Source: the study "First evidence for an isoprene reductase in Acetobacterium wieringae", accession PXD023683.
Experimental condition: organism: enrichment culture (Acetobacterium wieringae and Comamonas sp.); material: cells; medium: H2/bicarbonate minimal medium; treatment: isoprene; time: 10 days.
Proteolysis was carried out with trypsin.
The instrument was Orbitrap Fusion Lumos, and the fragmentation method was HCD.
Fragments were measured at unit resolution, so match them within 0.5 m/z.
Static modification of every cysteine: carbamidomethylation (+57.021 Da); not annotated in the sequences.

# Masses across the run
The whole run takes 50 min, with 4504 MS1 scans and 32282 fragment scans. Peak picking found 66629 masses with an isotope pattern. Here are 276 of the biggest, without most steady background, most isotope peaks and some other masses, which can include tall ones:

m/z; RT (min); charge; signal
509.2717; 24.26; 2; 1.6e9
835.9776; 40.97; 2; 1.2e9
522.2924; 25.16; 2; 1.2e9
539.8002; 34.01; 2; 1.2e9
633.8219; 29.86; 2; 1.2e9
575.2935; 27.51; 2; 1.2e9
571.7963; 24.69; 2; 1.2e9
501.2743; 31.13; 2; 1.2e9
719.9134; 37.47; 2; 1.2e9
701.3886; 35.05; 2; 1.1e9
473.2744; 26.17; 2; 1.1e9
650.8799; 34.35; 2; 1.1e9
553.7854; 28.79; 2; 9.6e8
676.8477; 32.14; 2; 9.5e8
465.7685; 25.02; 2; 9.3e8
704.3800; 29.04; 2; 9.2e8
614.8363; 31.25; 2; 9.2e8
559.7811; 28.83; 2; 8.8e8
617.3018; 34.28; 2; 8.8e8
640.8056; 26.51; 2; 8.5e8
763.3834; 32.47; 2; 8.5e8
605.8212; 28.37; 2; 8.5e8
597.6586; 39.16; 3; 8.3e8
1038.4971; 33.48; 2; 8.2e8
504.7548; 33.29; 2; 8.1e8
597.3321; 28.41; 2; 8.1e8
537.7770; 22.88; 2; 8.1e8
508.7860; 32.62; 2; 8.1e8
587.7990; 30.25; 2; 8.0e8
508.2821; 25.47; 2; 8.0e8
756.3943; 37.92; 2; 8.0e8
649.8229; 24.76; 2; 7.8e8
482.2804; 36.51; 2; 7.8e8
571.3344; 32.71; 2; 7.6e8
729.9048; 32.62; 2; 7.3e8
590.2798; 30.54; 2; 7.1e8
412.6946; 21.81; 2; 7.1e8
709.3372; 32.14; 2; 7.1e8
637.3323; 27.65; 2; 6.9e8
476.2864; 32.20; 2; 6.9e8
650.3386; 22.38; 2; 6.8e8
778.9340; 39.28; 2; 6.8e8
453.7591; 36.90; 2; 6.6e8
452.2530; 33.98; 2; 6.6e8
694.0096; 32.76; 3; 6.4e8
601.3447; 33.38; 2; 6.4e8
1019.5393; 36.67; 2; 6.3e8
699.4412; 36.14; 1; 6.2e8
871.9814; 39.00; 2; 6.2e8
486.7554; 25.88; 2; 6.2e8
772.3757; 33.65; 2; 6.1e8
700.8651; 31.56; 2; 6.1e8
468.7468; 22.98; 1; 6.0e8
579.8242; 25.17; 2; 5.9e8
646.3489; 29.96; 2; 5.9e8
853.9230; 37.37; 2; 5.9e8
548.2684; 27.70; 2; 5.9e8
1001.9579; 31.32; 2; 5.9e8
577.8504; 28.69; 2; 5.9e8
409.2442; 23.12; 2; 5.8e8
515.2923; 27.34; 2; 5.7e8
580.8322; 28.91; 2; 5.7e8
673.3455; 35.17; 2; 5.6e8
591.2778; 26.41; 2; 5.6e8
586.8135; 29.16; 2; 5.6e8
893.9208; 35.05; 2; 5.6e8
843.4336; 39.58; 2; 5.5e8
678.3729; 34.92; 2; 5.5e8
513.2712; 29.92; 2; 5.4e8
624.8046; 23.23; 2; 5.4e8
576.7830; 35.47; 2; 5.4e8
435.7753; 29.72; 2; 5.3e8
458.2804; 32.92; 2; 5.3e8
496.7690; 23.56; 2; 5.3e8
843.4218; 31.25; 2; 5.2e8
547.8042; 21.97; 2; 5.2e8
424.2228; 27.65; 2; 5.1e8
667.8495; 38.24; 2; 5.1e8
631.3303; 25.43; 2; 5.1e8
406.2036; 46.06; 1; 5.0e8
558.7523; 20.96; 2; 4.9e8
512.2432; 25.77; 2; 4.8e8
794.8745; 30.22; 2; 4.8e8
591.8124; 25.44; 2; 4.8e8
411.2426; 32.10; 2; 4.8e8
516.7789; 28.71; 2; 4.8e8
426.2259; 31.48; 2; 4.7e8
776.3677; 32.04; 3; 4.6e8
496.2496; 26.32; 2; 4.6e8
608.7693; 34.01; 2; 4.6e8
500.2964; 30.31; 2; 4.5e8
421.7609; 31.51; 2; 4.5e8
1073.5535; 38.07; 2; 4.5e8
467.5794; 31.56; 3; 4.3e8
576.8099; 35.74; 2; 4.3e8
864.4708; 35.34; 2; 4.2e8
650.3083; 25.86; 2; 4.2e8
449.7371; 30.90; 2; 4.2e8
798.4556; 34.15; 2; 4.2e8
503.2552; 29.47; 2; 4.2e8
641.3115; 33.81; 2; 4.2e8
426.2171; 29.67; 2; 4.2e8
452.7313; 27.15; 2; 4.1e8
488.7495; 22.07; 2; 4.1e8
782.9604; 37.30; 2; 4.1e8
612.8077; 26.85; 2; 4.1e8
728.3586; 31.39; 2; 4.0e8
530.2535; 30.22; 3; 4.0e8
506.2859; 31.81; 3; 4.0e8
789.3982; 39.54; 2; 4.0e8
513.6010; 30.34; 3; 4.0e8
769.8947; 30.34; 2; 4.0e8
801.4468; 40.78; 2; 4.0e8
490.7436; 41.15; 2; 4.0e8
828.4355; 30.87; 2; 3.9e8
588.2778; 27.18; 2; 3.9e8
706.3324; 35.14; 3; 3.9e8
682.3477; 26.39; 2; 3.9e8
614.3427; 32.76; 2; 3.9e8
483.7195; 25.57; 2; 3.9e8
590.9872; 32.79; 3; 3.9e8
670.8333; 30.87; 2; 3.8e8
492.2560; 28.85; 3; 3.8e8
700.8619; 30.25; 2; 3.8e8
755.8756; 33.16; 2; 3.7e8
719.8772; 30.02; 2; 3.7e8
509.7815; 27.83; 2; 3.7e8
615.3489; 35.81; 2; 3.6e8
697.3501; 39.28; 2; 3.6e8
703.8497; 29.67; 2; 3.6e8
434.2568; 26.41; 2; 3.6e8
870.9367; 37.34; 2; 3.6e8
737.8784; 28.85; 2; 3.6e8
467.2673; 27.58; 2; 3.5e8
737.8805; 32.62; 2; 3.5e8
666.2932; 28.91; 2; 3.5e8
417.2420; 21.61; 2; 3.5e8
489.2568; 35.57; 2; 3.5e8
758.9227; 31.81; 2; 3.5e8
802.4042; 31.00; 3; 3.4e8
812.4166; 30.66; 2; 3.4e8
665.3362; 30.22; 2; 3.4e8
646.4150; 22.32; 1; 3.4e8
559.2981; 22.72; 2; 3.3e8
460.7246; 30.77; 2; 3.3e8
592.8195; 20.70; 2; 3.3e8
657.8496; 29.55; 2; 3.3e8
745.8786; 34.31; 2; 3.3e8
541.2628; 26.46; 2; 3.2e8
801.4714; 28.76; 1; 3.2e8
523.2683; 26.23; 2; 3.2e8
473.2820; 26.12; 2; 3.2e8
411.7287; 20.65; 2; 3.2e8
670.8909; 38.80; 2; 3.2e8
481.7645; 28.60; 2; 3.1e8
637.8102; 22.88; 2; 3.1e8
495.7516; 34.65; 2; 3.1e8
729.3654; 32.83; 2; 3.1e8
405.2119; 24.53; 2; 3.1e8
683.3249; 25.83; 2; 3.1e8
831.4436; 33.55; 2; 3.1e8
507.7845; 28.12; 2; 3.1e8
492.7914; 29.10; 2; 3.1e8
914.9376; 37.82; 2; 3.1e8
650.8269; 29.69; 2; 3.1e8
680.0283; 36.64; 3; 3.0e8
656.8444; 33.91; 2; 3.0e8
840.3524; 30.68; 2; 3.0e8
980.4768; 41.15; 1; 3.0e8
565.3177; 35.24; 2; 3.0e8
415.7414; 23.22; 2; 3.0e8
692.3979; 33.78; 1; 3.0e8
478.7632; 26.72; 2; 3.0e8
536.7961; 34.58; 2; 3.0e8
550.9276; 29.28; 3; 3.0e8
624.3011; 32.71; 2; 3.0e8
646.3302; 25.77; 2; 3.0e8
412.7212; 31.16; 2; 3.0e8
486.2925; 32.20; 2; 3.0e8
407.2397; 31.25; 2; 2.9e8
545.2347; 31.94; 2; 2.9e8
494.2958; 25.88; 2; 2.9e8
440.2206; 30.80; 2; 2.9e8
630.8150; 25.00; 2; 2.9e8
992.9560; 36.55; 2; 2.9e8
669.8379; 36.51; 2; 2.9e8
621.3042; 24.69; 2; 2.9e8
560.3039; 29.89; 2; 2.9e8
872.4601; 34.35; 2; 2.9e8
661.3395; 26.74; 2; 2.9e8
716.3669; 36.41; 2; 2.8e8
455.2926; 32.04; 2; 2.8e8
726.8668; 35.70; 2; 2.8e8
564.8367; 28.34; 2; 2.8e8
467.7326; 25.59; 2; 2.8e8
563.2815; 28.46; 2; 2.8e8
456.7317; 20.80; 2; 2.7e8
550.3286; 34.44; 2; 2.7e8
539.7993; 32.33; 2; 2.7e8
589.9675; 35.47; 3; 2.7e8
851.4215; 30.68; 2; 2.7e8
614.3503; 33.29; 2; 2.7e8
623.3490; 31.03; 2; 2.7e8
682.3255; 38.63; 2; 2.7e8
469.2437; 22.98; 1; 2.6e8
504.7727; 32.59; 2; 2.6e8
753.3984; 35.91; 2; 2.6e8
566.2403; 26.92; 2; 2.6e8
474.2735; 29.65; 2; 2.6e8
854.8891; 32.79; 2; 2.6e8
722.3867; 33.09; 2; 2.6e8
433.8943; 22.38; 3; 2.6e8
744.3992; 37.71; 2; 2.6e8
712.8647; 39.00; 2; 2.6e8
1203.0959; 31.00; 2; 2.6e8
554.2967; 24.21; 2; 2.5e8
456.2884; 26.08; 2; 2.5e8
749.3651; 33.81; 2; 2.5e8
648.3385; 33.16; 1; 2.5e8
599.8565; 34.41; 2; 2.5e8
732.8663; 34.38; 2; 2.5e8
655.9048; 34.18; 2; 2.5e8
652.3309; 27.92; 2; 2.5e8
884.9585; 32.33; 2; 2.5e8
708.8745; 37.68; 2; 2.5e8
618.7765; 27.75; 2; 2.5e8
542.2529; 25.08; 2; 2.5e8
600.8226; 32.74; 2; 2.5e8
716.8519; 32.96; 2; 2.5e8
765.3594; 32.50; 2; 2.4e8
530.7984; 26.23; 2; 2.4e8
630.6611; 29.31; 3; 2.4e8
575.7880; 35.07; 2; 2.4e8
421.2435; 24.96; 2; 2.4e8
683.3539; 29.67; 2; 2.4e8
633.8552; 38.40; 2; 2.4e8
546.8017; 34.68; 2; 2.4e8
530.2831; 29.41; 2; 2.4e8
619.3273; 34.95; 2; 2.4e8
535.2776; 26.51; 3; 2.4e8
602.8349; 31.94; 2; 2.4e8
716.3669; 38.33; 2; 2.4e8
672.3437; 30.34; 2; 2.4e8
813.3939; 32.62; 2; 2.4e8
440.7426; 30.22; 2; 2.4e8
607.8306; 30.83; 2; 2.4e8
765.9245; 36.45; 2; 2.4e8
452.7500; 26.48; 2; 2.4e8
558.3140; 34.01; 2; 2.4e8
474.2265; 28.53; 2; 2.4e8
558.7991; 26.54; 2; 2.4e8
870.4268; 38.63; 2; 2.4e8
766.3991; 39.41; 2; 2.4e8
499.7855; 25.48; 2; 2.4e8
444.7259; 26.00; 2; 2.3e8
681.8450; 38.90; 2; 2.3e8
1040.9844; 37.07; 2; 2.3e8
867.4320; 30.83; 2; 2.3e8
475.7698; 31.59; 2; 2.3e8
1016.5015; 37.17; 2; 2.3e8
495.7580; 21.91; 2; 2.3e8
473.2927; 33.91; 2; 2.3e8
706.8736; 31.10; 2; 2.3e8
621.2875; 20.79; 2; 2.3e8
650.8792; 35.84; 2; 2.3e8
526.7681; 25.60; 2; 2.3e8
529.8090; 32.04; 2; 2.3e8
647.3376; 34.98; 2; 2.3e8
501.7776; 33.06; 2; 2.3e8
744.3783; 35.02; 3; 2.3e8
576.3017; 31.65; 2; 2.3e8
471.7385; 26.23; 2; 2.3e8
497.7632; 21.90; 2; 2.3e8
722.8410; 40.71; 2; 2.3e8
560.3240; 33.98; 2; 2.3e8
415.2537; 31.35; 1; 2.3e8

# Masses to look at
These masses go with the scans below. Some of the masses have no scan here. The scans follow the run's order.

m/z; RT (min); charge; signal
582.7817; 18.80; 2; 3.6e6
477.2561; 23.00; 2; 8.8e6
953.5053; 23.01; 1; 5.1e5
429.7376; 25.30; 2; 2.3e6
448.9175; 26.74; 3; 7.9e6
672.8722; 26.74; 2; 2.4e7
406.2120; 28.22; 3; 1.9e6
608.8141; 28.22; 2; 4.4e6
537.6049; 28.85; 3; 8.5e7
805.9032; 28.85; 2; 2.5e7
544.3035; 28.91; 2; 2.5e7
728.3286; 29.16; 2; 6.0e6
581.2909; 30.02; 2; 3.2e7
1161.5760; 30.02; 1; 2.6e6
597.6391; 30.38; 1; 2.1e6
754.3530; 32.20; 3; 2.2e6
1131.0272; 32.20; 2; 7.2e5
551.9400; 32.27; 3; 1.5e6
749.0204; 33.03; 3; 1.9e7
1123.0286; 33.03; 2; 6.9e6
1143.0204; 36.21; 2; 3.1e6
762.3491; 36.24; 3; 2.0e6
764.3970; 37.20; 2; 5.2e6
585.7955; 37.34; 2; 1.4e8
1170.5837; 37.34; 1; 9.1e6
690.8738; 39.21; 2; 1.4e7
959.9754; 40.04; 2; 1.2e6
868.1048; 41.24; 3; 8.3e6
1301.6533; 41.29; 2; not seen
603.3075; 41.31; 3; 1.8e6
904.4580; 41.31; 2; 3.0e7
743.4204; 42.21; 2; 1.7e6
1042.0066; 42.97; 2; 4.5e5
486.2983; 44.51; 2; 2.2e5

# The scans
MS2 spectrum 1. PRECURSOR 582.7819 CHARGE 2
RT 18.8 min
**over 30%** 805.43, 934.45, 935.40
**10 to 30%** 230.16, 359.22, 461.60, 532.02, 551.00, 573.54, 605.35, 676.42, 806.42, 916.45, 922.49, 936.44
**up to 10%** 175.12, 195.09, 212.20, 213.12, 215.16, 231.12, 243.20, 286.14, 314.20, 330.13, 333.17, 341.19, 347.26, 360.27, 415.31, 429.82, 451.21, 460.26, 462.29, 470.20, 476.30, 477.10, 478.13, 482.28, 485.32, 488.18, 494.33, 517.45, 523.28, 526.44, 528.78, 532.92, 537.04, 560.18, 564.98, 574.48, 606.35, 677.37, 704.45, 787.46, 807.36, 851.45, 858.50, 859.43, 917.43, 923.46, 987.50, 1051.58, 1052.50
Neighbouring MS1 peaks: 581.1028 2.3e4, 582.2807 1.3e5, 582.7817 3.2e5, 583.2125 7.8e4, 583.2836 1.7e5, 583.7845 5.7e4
Leading candidate: TKEEAEETAR via the M+1 peak (0.90)
Fragment annotation: y8 934.45 | y8 isotope 935.40 | y7 805.43 | y9++ 532.02 | y6 676.42 | y7 isotope 806.42 | b2 230.16 | precursor-H2O++ 573.54 | b3 359.22 | y8-H2O 916.45 | y5 605.35 | y6 isotope 677.37 | y4 476.30 | y7-H2O 787.46 | a4 460.26 | b3-H2O 341.19 | y3 347.26 | b2-H2O 212.20 | y5 isotope 606.35 | y4 isotope 477.10 | y1 175.12 | b4-H2O 470.20 | b3 isotope 360.27

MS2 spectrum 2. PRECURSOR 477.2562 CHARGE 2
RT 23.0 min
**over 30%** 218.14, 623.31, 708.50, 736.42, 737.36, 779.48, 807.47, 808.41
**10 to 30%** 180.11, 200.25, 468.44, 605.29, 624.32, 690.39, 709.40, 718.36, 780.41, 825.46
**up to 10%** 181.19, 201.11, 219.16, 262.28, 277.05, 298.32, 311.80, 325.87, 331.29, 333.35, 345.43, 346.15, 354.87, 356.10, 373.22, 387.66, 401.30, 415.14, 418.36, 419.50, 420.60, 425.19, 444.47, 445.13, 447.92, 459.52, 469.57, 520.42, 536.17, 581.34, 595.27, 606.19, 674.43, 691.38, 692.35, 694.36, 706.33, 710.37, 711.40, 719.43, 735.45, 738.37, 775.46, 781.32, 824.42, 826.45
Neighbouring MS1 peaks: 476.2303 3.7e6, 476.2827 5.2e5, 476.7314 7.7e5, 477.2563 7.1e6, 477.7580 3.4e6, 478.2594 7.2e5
Leading candidate: SREYSLAK (0.99)
Fragment annotation: b6 736.42 | b7 807.47 | b5 623.31 | b6 isotope 737.36 | b7 isotope 808.41 | y2 218.14 | b5 isotope 624.32 | b5-H2O 605.29 | b6-H2O 718.36 | y2-H2O 200.25 | precursor-H2O++ 468.44 | a5 595.27 | b4 536.17 | y3 331.29 | y4 418.36 | y4-NH3 401.30 | b3 373.22 | y5 581.34

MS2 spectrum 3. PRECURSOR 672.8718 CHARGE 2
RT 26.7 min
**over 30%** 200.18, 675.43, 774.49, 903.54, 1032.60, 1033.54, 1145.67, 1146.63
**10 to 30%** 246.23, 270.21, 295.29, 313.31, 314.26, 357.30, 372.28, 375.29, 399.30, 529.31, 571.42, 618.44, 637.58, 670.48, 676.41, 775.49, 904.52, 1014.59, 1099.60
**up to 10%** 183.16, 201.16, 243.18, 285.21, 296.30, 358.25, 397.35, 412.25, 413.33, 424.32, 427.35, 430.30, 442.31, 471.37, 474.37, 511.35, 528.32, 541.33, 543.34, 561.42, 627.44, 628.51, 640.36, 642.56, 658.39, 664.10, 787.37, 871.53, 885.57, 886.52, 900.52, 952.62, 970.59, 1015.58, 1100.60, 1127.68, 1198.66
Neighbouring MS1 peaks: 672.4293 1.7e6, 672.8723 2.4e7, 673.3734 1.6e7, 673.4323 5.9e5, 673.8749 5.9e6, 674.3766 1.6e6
Leading candidate: AKIEEVGGSVEVK (0.99)
Fragment annotation: y10 1032.60 | y11 1145.67 | y7 675.43 | b2 200.18 | y11 isotope 1146.63 | y9 903.54 | y8 774.49 | y10 isotope 1033.54 | b3 313.31 | y2 246.23 | y12++ 637.58 | b11 1099.60 | y9 isotope 904.52 | y7 isotope 676.41 | b3-H2O 295.29 | y8 isotope 775.49 | y10-H2O 1014.59 | y6 618.44 | b5 571.42 | b6 670.48 | y3 375.29 | y3-H2O 357.30 | b4 442.31 | precursor-H2O++ 664.10 | b11 isotope 1100.60 | b10 970.59 | y9-H2O 885.57 | y7-NH3 658.39 | b9 871.53 | y4 474.37 | y5 561.42 | y12-H2O++ 628.51 | b2-NH3 183.16 | b12 1198.66 | y11-H2O 1127.68 | b4-H2O 424.32 | b10-H2O 952.62 | a3 285.21

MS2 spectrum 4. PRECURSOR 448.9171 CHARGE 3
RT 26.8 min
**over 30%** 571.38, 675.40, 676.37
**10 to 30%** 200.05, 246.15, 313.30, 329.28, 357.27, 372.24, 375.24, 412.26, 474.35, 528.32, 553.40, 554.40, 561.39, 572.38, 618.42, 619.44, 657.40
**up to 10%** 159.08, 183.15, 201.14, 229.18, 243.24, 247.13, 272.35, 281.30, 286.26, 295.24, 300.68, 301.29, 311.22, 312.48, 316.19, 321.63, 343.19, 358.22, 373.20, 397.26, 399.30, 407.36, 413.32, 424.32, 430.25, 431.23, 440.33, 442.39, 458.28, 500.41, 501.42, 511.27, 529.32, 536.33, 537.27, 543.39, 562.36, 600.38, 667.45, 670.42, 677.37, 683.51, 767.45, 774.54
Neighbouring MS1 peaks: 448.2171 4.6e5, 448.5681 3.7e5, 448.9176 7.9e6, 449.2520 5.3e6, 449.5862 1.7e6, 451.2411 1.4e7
Same neutral mass as scan 3, at another charge and at about the same time. Recurring here: that scan's b6, y2, y3, y4, y5, y6, y7 and y8.
Leading candidate: AKIEEVGGSVEVK (0.99)
Fragment annotation: y7 675.40 | b5 571.38 | y7 isotope 676.37 | y6 618.42 | y2 246.15 | y5 561.39 | y4 474.35 | b5-H2O 553.40 | b5 isotope 572.38 | y3-H2O 357.27 | y7-H2O++ 329.28 | y3 375.24 | b3 313.30 | y7-H2O 657.40 | b2 200.05 | y6 isotope 619.44 | b4-H2O 424.32 | b4 442.39 | y5 isotope 562.36 | b2-NH3 183.15 | b5++ 286.26 | b8-NH3 767.45 | y2-NH3 229.18 | b3-H2O 295.24 | y8 774.54 | b6 670.42

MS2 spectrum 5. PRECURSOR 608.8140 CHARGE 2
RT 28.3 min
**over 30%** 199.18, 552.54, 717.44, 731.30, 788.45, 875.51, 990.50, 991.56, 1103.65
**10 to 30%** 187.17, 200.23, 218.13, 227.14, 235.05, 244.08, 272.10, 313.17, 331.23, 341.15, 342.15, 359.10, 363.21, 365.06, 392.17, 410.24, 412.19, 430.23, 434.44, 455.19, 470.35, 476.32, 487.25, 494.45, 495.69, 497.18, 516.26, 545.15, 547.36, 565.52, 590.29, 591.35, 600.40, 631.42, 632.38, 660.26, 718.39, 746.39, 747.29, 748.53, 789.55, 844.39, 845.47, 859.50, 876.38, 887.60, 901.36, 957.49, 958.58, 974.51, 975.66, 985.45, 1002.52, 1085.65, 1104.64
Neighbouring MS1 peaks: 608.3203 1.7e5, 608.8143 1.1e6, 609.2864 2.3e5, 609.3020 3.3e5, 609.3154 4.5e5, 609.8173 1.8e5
Leading candidate: ILDEDHYALK (0.99)
Fragment annotation: y8 990.50 | a2 199.18 | y9++ 552.54 | y9 1103.65 | y8 isotope 991.56 | y7 875.51 | y5 631.42 | y4 494.45 | y6 746.39 | y9 isotope 1104.64 | y7 isotope 876.38 | b2 227.14 | b3 342.15 | y3 331.23 | b8 957.49 | y4-H2O 476.32 | y6 isotope 747.29

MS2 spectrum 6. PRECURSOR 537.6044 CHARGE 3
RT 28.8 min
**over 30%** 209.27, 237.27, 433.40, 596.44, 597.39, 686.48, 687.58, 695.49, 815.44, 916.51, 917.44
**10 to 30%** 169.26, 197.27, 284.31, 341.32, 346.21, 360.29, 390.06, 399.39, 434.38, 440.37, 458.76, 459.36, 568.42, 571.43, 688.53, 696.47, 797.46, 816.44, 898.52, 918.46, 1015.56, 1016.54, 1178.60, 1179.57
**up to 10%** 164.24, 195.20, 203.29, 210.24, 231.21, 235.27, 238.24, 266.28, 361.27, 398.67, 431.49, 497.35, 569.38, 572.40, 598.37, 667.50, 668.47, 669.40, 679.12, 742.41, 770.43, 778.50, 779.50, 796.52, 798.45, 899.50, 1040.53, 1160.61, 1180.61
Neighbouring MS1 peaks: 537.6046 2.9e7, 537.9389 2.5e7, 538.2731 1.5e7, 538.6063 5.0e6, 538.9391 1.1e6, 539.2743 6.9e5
Leading candidate: HVPVYVTEDMVGHK (0.99)
Fragment annotation: y8 916.51 | b5 596.44 | b2 237.27 | b4 433.40 | y6 686.48 | y8 isotope 917.44 | a2 209.27 | y7 815.44 | b5 isotope 597.39 | b6 695.49 | y3 341.32 | y7 isotope 816.44 | y5 571.43 | y4 440.37 | y10 1178.60 | y9 1015.56 | y10 isotope 1179.57 | y7-H2O 797.46 | b6 isotope 696.47 | b4 isotope 434.38 | y2 284.31 | y8++ 458.76 | y8-H2O 898.52 | y9 isotope 1016.54 | b7-H2O++ 390.06 | a5 568.42 | y6-NH3 669.40 | y5 isotope 572.40 | b7-H2O 778.50 | y6-H2O 668.47 | y12-H2O++ 679.12 | b9 1040.53 | y2-H2O 266.28 | a6 667.50 | y10-H2O 1160.61 | b7 796.52

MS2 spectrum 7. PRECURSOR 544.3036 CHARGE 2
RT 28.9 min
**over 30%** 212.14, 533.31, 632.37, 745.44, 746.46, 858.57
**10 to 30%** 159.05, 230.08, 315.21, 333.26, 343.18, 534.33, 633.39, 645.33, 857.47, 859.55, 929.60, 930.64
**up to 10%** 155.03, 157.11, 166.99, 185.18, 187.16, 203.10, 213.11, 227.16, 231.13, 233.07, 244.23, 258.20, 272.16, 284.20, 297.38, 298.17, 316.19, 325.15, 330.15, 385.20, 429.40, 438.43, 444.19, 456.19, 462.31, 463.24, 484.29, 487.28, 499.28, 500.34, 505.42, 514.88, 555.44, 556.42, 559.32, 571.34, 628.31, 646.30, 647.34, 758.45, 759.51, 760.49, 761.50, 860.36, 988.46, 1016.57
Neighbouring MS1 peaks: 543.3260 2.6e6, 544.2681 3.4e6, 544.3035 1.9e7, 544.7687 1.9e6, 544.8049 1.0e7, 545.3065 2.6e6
Leading candidate: ASAILVAEGEK (0.99)
Fragment annotation: y7 745.44 | y6 632.37 | y7 isotope 746.46 | y8 858.57 | b3-H2O 212.14 | y5 533.31 | y9 929.60 | a4 or y3-H2O 315.21 | b4 343.18 | b3 230.08 | y8 isotope 859.55 | y3 333.26 | y9 isotope 930.64 | y5 isotope 534.33 | y6 isotope 633.39 | b2 159.05 | y4 462.31 | b4-H2O 325.15 | y10 1016.57 | y4-H2O 444.19 | b6 555.44

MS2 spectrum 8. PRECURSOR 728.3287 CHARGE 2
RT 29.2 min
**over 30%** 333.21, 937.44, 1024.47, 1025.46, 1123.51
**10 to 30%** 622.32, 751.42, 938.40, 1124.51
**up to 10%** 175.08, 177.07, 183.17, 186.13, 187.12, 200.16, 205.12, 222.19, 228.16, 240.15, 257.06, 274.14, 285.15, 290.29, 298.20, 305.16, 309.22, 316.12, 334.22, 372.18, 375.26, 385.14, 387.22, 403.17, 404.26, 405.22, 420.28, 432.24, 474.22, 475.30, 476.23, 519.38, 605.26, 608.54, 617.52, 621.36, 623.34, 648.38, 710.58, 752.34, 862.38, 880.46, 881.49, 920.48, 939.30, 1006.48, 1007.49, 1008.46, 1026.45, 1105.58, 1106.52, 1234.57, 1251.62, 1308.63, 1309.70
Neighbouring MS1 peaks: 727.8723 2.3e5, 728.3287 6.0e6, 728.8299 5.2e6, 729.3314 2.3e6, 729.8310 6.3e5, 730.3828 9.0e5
Leading candidate: FGQVSGEEFANDR (0.99)
Fragment annotation: y9 1024.47 | y9 isotope 1025.46 | y10 1123.51 | y8 937.44 | b3 333.21 | y10 isotope 1124.51 | y8 isotope 938.40 | y6 751.42 | y5 622.32 | y1 175.08 | y3 404.26 | y11-H2O++ 617.52 | y4 475.30 | b2 205.12 | y7 880.46 | y6 isotope 752.34 | y9-NH3 1007.49 | y9-H2O 1006.48 | a3 305.16 | y12 1308.63 | y5 isotope 623.34 | y3-NH3 387.22 | y7 isotope 881.49 | y12 isotope 1309.70 | b4 432.24 | y2 290.29 | y4 isotope 476.23 | y9-NH3 isotope 1008.46 | y3 isotope 405.22

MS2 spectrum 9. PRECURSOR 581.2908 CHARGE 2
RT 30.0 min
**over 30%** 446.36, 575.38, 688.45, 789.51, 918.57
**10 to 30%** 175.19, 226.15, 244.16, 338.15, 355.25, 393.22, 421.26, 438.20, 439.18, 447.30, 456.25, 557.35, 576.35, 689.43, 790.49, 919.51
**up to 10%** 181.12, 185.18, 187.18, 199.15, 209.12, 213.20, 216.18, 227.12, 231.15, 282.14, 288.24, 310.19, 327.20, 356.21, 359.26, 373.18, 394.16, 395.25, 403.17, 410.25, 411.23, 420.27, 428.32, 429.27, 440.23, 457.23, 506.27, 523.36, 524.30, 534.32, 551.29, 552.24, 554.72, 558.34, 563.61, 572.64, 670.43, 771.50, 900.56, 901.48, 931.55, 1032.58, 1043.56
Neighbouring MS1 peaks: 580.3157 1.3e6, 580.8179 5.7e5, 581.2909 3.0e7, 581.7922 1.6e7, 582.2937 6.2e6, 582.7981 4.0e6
Leading candidate: ENETLESALR (0.99)
Fragment annotation: y5 575.38 | y6 688.45 | y7 789.51 | y4 446.36 | y8 918.57 | y5 isotope 576.35 | y6 isotope 689.43 | y7 isotope 790.49 | b2-H2O 226.15 | y8 isotope 919.51 | b4-H2O 456.25 | b2 244.16 | b3-H2O 355.25 | y4 isotope 447.30 | y5-H2O 557.35 | y1 175.19 | y3 359.26 | y8-H2O 900.56 | y2 288.24 | b3 373.18 | a2 216.18 | y4-NH3 429.27 | y7-H2O 771.50 | y4-H2O 428.32 | y9 1032.58 | y6-H2O 670.43 | y7++ 395.25

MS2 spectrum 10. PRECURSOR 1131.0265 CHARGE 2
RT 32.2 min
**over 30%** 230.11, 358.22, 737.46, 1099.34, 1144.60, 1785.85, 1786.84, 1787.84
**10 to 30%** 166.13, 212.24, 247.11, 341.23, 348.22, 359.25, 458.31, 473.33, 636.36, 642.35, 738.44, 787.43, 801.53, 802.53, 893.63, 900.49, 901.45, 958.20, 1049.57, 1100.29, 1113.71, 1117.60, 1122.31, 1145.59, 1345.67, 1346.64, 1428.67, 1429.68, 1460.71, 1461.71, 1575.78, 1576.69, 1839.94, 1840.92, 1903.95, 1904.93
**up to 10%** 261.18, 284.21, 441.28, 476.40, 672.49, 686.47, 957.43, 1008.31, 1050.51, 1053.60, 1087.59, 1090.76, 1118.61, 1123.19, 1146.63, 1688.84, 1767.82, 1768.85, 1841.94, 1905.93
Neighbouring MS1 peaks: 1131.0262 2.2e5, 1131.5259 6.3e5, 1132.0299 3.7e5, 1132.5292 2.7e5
Leading candidate: VM[+15.9949]TKPIDDSNPFYTYDPNK (0.99)
Fragment annotation: y15 isotope 1786.84 | y15 1785.85 | y3 358.22 | y6 737.46 | y9 1144.60 | b2 247.11 | b3 348.22 | y9 isotope 1145.59 | y12 1460.71 | y7 900.49 | y11 1345.67 | y3 isotope 359.25 | y4 473.33 | b16 isotope 1904.93 | y13 1575.78 | b10 1117.60 | b16 1903.95 | y15++ 893.63 | y3-NH3 341.23 | b7 801.53 | y13 isotope 1576.69 | y12 isotope 1461.71 | precursor-H2O++ 1122.31 | y7 isotope 901.45 | y6 isotope 738.44 | b4-H2O 458.31 | y5 636.36 | y11 isotope 1346.64 | b10 isotope 1118.61 | y16++ 957.43 | y17++ 1008.31 | b12-H2O++ 672.49 | y14 1688.84 | y2 261.18 | b4 476.40 | b6 686.47 | y15-H2O 1767.82

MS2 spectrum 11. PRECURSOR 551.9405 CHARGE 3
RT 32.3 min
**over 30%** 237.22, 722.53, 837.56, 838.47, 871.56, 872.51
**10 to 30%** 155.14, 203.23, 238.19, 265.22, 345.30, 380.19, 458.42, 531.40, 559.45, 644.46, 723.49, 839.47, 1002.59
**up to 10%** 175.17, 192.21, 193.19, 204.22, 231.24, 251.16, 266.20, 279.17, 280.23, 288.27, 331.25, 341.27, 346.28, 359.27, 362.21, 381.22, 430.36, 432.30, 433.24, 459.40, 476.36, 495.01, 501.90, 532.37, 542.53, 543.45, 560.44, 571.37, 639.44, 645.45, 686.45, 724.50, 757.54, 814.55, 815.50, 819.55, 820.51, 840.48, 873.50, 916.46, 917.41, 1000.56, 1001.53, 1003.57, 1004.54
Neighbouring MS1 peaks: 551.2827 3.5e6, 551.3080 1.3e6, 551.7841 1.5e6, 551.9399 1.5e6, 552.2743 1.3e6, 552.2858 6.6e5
Leading candidate: [+43.0058]-HVPVYVTEDMVGHK (0.35); another sequence or form (0.65)
Fragment annotation: b4-H2O or y8++ 458.42 | y8 916.46 | y3 341.27 | y8 isotope 917.41 | b4 476.36 | y5 571.37 | b3-H2O 359.27

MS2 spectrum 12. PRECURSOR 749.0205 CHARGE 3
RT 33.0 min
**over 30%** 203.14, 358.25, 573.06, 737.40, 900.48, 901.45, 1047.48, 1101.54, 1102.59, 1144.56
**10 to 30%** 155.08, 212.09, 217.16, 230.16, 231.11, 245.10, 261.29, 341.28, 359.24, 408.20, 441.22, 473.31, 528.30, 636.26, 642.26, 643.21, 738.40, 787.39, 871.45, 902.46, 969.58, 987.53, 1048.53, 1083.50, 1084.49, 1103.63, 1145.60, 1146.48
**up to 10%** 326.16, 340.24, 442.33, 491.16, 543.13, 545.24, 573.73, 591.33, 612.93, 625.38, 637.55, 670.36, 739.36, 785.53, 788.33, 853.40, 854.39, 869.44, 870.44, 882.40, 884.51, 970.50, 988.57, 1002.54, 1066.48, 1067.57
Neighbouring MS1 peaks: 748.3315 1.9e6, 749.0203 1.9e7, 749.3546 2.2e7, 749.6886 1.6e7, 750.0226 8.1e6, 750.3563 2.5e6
Relative to scan 10, this peptide measures about 16.00 Da lighter. Recurring here: that scan's y2, y3, y4, y5, y6 and y9. Moved by the same mass: scan 10's b6 to 670.36, b7 to 785.53, b10 to 1101.54.
Leading candidate: VMTKPIDDSNPFYTYDPNK (0.99)
Fragment annotation: y3 358.25 | y7 or b8 900.48 | b10 1101.54 | y6 737.40 | y9 1144.56 | y8 1047.48 | y9++ 573.06 | b10 isotope 1102.59 | a2 203.14 | y9 isotope 1145.60 | y5 636.26 | y3 isotope 359.24 | y4 473.31 | y6 isotope 738.40 | y8 isotope 1048.53 | y3-NH3 341.28 | b10-NH3 1084.49 | b10-H2O 1083.50 | b9 987.53 | y2 261.29 | y3-H2O 340.24 | b7 785.53 | b6 670.36 | b9 isotope 988.57 | y15-H2O++ 884.51

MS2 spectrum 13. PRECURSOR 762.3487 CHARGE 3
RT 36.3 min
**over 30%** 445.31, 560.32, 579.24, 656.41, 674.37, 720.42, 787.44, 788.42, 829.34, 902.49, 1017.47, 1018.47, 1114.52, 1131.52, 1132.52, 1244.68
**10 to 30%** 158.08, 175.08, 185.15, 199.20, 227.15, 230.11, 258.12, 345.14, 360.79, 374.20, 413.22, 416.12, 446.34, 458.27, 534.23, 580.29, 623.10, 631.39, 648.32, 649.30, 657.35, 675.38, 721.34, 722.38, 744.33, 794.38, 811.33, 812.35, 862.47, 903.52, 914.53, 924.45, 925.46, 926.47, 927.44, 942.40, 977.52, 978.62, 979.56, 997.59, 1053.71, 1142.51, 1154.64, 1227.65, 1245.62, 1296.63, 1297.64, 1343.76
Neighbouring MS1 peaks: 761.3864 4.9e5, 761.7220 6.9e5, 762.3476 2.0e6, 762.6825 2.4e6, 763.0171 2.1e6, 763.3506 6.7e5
Leading candidate: NADDYSYIVINDDLNDAAQR (0.99)
Fragment annotation: y10 1131.52 | y6 674.37 | y10 isotope 1132.52 | y4 445.31 | y9 1017.47 | y8 902.49 | y11 1244.68 | y7 787.44 | y5 560.32 | b7 829.34 | b5 579.24 | y7 isotope 788.42 | y9 isotope 1018.47 | b6-H2O 648.32 | y11++ 623.10 | y8 isotope 903.52 | b8 942.40 | b7-H2O 811.33 | b10 1154.64 | y4 isotope 446.34 | a2 or y1-NH3 158.08 | y3 374.20 | y6 isotope 675.38 | y11 isotope 1245.62 | y12 1343.76 | y16-H2O++ 926.47 | b8-NH3 925.46 | b4 416.12 | b8-H2O 924.45 | y1 175.08

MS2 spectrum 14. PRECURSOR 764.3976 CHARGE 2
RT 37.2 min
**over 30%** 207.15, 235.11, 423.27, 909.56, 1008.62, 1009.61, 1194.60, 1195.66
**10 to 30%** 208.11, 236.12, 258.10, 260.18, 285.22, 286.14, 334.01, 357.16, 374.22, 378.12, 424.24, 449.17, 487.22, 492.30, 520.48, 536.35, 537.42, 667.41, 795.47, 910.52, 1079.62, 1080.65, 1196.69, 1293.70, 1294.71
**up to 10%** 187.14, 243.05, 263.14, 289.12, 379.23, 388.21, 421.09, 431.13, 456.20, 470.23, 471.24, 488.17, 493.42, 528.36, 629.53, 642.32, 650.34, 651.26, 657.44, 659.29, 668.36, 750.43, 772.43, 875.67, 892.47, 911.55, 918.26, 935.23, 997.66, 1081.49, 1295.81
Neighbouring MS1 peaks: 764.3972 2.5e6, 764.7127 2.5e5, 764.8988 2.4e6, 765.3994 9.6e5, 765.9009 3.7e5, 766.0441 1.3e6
Leading candidate: AYVDAVNQMLYIK (0.99)
Fragment annotation: a2 207.15 | b2 235.11 | y10 1194.60 | y10 isotope 1195.66 | y7 909.56 | y8 1008.62 | y3 423.27 | y8 isotope 1009.61 | y7 isotope 910.52 | y4 536.35 | y11 1293.70 | y9 1079.62 | y5 667.41 | y11 isotope 1294.71 | y9 isotope 1080.65 | b4 449.17 | y2 260.18 | y3 isotope 424.24 | a5 492.30 | y6 795.47 | a4 421.09 | b4-H2O 431.13 | y7-NH3 892.47 | y5 isotope 668.36 | y5-NH3 650.34

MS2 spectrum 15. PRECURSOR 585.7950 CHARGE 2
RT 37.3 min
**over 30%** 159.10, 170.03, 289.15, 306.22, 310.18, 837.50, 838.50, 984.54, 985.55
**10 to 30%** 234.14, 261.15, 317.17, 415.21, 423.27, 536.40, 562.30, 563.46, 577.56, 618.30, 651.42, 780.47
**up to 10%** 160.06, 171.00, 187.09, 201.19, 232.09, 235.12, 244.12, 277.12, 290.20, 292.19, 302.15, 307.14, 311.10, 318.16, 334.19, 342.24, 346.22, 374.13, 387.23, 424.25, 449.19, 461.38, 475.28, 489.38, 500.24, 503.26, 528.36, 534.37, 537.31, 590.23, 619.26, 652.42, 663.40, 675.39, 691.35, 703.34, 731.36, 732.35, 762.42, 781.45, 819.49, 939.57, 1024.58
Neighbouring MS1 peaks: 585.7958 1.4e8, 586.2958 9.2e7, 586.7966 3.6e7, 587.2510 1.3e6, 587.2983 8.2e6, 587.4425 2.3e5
Leading candidate: WFGEDIIYK (0.99)
Fragment annotation: y7 837.50 | y8 984.54 | a2 306.22 | y7 isotope 838.50 | y2 310.18 | y8 isotope 985.55 | y3 423.27 | b5-NH3 618.30 | y5 651.42 | y6 780.47 | y4 536.40 | b2-NH3 or y5-H2O++ 317.17 | b2 334.19 | b5-NH3 isotope 619.26 | b8 1024.58 | y5 isotope 652.42 | y6 isotope 781.45 | y6-H2O 762.42 | y2-H2O 292.19 | y3 isotope 424.25 | y4 isotope 537.31 | y7-H2O 819.49

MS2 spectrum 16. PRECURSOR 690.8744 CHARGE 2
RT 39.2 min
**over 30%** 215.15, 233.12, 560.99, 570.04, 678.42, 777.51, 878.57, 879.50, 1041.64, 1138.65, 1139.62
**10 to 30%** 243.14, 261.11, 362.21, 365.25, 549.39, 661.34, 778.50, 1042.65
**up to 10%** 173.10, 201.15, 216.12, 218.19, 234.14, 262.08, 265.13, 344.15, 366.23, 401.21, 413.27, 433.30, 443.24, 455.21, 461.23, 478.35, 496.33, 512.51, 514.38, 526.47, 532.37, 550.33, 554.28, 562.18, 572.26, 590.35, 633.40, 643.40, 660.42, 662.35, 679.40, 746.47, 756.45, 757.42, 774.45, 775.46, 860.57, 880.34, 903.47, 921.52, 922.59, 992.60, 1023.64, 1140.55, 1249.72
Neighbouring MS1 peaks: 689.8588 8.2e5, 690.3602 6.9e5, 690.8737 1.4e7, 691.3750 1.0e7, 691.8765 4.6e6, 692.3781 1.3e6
Leading candidate: IEPYTVEALFAK (0.99)
Fragment annotation: y8 878.57 | y10++ 570.04 | y10 1138.65 | y10-H2O++ 560.99 | y9 1041.64 | y8 isotope 879.50 | a2 215.15 | y10 isotope 1139.62 | y7 777.51 | y6 678.42 | b2 243.14 | y9 isotope 1042.65 | y6-NH3 661.34 | y3 365.25 | y5 549.39 | y7 isotope 778.50 | y4 478.35 | y6 isotope 679.40 | y2 218.19 | y4-NH3 461.23 | b8 903.47 | y9-H2O 1023.64 | y6-NH3 isotope 662.35 | y2-NH3 201.15 | y5 isotope 550.33 | y6-H2O 660.42 | y5-NH3 532.37 | y8-H2O 860.57 | y3 isotope 366.23 | y11-H2O 1249.72

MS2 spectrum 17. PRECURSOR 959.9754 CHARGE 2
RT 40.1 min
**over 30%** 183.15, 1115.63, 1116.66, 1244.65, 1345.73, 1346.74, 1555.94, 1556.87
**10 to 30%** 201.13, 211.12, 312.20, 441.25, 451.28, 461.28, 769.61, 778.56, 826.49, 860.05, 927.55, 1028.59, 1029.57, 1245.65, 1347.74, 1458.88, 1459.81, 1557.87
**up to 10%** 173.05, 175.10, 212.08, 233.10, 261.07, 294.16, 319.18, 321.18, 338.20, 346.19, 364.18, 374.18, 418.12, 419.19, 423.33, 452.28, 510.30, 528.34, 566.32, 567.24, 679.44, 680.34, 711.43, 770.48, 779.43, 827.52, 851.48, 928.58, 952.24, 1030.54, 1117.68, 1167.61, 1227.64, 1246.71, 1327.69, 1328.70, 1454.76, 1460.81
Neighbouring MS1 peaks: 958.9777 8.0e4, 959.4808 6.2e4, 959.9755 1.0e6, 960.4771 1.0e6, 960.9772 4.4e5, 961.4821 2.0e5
Leading candidate: AEYPITESTTFLDLYR (0.99)
Fragment annotation: y11 1345.73 | y11 isotope 1346.74 | y13 1555.94 | y9 1115.63 | y13 isotope 1556.87 | b2-H2O 183.15 | y10 1244.65 | y9 isotope 1116.66 | y13++ 778.56 | y10 isotope 1245.65 | y12 1458.88 | y3 451.28 | y7 927.55 | y8 1028.59 | y12 isotope 1459.81 | y6 826.49 | y14++ 860.05 | b2 201.13 | y13-H2O++ 769.61 | y8 isotope 1029.57 | b4 461.28 | y4 566.32 | b3 364.18 | y7 isotope 928.58 | y11-H2O 1327.69 | y5 679.44 | a2 173.05 | y3 isotope 452.28 | y6 isotope 827.52 | y1 175.10 | y4 isotope 567.24 | y2 338.20 | y5 isotope 680.34 | b3-H2O 346.19 | y2-NH3 321.18 | y10-NH3 1227.64

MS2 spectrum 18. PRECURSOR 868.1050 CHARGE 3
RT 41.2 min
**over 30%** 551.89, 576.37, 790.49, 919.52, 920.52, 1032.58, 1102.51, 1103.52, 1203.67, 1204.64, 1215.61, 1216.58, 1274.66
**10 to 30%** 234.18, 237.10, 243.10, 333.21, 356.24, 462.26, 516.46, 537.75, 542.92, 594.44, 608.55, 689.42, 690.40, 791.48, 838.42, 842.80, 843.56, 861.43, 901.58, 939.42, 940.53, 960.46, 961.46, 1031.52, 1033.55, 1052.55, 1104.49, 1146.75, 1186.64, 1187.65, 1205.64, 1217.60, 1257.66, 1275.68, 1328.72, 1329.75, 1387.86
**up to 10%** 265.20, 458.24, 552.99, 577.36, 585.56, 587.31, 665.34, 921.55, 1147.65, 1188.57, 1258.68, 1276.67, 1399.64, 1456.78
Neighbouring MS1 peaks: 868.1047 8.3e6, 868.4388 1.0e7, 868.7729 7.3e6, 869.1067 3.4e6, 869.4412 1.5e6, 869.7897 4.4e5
Leading candidate: YTDEGASHVAAIIAGNLETLNEVSK (0.99)
Fragment annotation: b11 1102.51 | b12 1215.61 | y8 919.52 | b12 isotope 1216.58 | b11 isotope 1103.52 | y11 1203.67 | y7 790.49 | b11++ 551.89 | y9 1032.58 | y12 1274.66 | y8 isotope 920.52 | y5 576.37 | y11 isotope 1204.64 | b10 1031.52 | b9 960.46 | y12 isotope 1275.68 | b13 1328.72 | y7 isotope 791.48 | y2 234.18 | b12++ 608.55 | y10 1146.75 | y6 689.42 | y9 isotope 1033.55 | b13 isotope 1329.75 | y11-NH3 1186.64 | y12-NH3 1257.66 | b17++ 842.80 | y11-NH3 isotope 1187.65 | b9 isotope 961.46 | b10++ 516.46 | b8 861.43 | y8-H2O 901.58 | y13 1387.86 | y4 462.26 | a2 237.10 | y3 333.21 | b14 1399.64 | b2 265.20 | y5 isotope 577.36 | y10 isotope 1147.65 | y12-NH3 isotope 1258.68 | b15 1456.78

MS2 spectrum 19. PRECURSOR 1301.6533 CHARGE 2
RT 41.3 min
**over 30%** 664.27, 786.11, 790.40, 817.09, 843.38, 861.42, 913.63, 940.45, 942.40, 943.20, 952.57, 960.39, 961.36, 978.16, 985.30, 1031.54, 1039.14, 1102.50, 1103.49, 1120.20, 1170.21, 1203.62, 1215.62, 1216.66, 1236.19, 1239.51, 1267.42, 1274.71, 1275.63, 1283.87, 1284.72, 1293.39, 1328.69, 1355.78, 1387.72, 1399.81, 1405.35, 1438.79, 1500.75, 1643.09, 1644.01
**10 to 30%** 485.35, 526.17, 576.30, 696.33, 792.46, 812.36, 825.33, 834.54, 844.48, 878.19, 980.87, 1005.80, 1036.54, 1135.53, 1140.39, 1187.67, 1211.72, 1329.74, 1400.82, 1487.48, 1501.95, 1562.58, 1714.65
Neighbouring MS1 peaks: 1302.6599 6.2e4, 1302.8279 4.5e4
Same neutral mass as scan 18, in a different charge state and at about the same time. Recurring here: scan 18's b12, b13, b14, y5, y7, y11, y12 and y13.
Leading candidate: YTDEGASHVAAIIAGNLETLNEVSK (0.99)
Fragment annotation: b9 960.39 | y12 1274.71 | y13 1387.72 | y11 1203.62 | b8 861.42 | b11 1102.50 | b12 1215.62 | b13 1328.69 | y16 1643.09 | b14 1399.81 | y12 isotope 1275.63 | b10 1031.54 | y14 1500.75 | b11 isotope 1103.49 | b9 isotope 961.36 | b9-H2O 942.40 | y7 790.40 | b8-H2O 843.38 | y16 isotope 1644.01 | b15-H2O 1438.79 | a7 696.33 | y5 576.30 | b22++ 1135.53 | b13 isotope 1329.74 | b14 isotope 1400.82

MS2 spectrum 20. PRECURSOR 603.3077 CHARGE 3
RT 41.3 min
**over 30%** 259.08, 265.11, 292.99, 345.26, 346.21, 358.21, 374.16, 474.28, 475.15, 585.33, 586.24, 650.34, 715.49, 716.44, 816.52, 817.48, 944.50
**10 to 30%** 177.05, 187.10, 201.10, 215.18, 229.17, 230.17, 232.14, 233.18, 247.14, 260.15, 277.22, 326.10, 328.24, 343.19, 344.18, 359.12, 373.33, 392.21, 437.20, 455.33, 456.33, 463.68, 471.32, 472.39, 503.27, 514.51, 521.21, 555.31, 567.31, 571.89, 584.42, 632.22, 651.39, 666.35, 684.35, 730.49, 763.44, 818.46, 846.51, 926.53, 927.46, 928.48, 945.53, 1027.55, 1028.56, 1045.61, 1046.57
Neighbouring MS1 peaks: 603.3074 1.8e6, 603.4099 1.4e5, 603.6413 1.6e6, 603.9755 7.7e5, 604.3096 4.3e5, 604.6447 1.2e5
Leading candidate: EYVEEITQTLQELGR (0.99)
Fragment annotation: y7 816.52 | y6 715.49 | y4 474.28 | y5-NH3 585.33 | a2 265.11 | y8 944.50 | b3-H2O 374.16 | b5 650.34 | y3 345.26 | y6++ 358.21 | y6 isotope 716.44 | y4 isotope 475.15 | y9 1045.61 | y2 232.14 | b4-H2O 503.27 | b6 763.44 | y8 isotope 945.53 | y2-NH3 215.18 | b4 521.21 | y9 isotope 1046.57 | y3-NH3 328.24 | b3 392.21 | b5 isotope 651.39

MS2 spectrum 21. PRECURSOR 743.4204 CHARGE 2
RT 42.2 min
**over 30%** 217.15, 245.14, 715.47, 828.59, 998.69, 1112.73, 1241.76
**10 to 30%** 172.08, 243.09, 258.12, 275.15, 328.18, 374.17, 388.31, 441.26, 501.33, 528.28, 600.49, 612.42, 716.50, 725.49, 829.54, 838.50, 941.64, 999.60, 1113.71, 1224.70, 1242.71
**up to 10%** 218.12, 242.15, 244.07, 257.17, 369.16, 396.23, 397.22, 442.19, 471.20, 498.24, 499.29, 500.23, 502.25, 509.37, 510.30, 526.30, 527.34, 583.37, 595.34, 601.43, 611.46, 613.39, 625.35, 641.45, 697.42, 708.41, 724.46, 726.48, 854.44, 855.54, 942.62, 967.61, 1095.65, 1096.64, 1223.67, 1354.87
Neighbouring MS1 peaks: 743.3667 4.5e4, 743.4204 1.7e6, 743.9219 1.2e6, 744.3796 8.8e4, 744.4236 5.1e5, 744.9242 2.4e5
Leading candidate: MLENGLLDVLIQK (0.99)
Fragment annotation: a2 217.15 | y7 828.59 | y6 715.47 | b2 245.14 | y10 1112.73 | y9 998.69 | y11 1241.76 | y4 501.33 | y10 isotope 1113.71 | y7 isotope 829.54 | y5 600.49 | y3 388.31 | y2 275.15 | y11 isotope 1242.71 | y9 isotope 999.60 | b3 374.17 | y2-NH3 258.12 | y11-NH3 1224.70 | y8 941.64 | b5-NH3 528.28 | y6 isotope 716.50 | y11-H2O++ 612.42 | y11-H2O 1223.67 | y2-H2O 257.17 | y4 isotope 502.25 | y12 1354.87 | b5-H2O 527.34 | y8 isotope 942.62 | b9-H2O 967.61 | b4-NH3 471.20 | y10-NH3 1095.65 | y6-H2O 697.42 | y5-NH3 583.37 | y5 isotope 601.43

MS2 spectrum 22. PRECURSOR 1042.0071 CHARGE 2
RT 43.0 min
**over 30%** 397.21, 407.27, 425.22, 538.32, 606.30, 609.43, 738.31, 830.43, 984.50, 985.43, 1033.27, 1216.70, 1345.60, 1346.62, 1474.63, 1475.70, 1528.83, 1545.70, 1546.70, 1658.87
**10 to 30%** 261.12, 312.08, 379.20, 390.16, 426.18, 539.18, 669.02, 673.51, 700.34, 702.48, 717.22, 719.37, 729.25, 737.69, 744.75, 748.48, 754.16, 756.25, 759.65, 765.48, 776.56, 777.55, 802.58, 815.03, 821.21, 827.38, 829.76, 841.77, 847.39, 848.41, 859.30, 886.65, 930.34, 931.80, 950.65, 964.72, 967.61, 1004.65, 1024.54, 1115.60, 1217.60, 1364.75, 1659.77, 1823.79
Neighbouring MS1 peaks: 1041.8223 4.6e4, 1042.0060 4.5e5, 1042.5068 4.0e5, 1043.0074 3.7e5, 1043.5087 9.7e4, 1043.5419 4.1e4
Leading candidate: [-17.0265]-QLSILAEETMHQLSEENK (0.99)
Fragment annotation: b4 425.22 | b5 538.32 | y13 1545.70 | y13 isotope 1546.70 | a4 397.21 | y8 984.50 | y12 1474.63 | y12 isotope 1475.70 | y11 1345.60 | y14 1658.87 | b7 738.31 | y10 1216.70 | y5 606.30 | b6 609.43 | b4-H2O 407.27 | y8 isotope 985.43 | precursor-H2O++ 1033.27 | y11 isotope 1346.62 | y2 261.12 | y14 isotope 1659.77 | y6 719.37 | y7 847.39 | b12 1364.75 | y10 isotope 1217.60 | y9 1115.60 | b5 isotope 539.18 | y15++ 886.65 | y11++ 673.51 | b4 isotope 426.18 | b3 312.08 | y3 390.16

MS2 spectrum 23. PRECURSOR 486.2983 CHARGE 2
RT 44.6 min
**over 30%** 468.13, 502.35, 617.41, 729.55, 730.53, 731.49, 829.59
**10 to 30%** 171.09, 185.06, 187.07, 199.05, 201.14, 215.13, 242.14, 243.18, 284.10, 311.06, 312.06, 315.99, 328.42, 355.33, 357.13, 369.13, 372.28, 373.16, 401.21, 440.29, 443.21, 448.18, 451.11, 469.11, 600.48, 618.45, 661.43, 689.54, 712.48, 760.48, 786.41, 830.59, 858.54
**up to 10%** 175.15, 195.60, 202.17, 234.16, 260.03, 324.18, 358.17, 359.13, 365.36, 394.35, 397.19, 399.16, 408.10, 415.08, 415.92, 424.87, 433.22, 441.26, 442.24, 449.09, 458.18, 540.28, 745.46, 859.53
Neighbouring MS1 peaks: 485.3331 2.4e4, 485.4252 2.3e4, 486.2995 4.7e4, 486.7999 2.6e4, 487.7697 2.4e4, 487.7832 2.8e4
Leading candidate: no confident match

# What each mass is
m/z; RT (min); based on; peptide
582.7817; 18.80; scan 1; TKEEAEETAR via the M+1 peak
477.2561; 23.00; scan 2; SREYSLAK
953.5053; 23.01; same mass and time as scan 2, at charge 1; SREYSLAK
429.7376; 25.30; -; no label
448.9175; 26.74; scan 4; AKIEEVGGSVEVK
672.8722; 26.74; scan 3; AKIEEVGGSVEVK
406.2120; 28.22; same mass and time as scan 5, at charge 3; ILDEDHYALK
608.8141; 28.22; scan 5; ILDEDHYALK
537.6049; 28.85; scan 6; HVPVYVTEDMVGHK
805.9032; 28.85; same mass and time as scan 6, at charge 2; HVPVYVTEDMVGHK
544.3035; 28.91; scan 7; ASAILVAEGEK
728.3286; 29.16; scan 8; FGQVSGEEFANDR
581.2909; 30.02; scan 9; ENETLESALR
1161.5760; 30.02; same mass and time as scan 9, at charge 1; ENETLESALR
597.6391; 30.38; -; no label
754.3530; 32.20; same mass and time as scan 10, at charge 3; VM[+15.9949]TKPIDDSNPFYTYDPNK
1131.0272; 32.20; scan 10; VM[+15.9949]TKPIDDSNPFYTYDPNK
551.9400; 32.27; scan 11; [+43.0058]-HVPVYVTEDMVGHK (only a guess)
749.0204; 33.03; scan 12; VMTKPIDDSNPFYTYDPNK
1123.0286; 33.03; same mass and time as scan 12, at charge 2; VMTKPIDDSNPFYTYDPNK
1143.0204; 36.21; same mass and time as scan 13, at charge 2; NADDYSYIVINDDLNDAAQR
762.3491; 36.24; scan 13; NADDYSYIVINDDLNDAAQR
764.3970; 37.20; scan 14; AYVDAVNQMLYIK
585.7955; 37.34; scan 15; WFGEDIIYK
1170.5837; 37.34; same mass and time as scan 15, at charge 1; WFGEDIIYK
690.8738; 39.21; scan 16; IEPYTVEALFAK
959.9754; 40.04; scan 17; AEYPITESTTFLDLYR
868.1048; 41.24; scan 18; YTDEGASHVAAIIAGNLETLNEVSK
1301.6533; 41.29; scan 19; YTDEGASHVAAIIAGNLETLNEVSK
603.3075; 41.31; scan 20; EYVEEITQTLQELGR
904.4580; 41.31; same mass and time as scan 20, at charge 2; EYVEEITQTLQELGR
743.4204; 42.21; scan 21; MLENGLLDVLIQK
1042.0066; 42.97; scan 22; [-17.0265]-QLSILAEETMHQLSEENK
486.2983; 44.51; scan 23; no label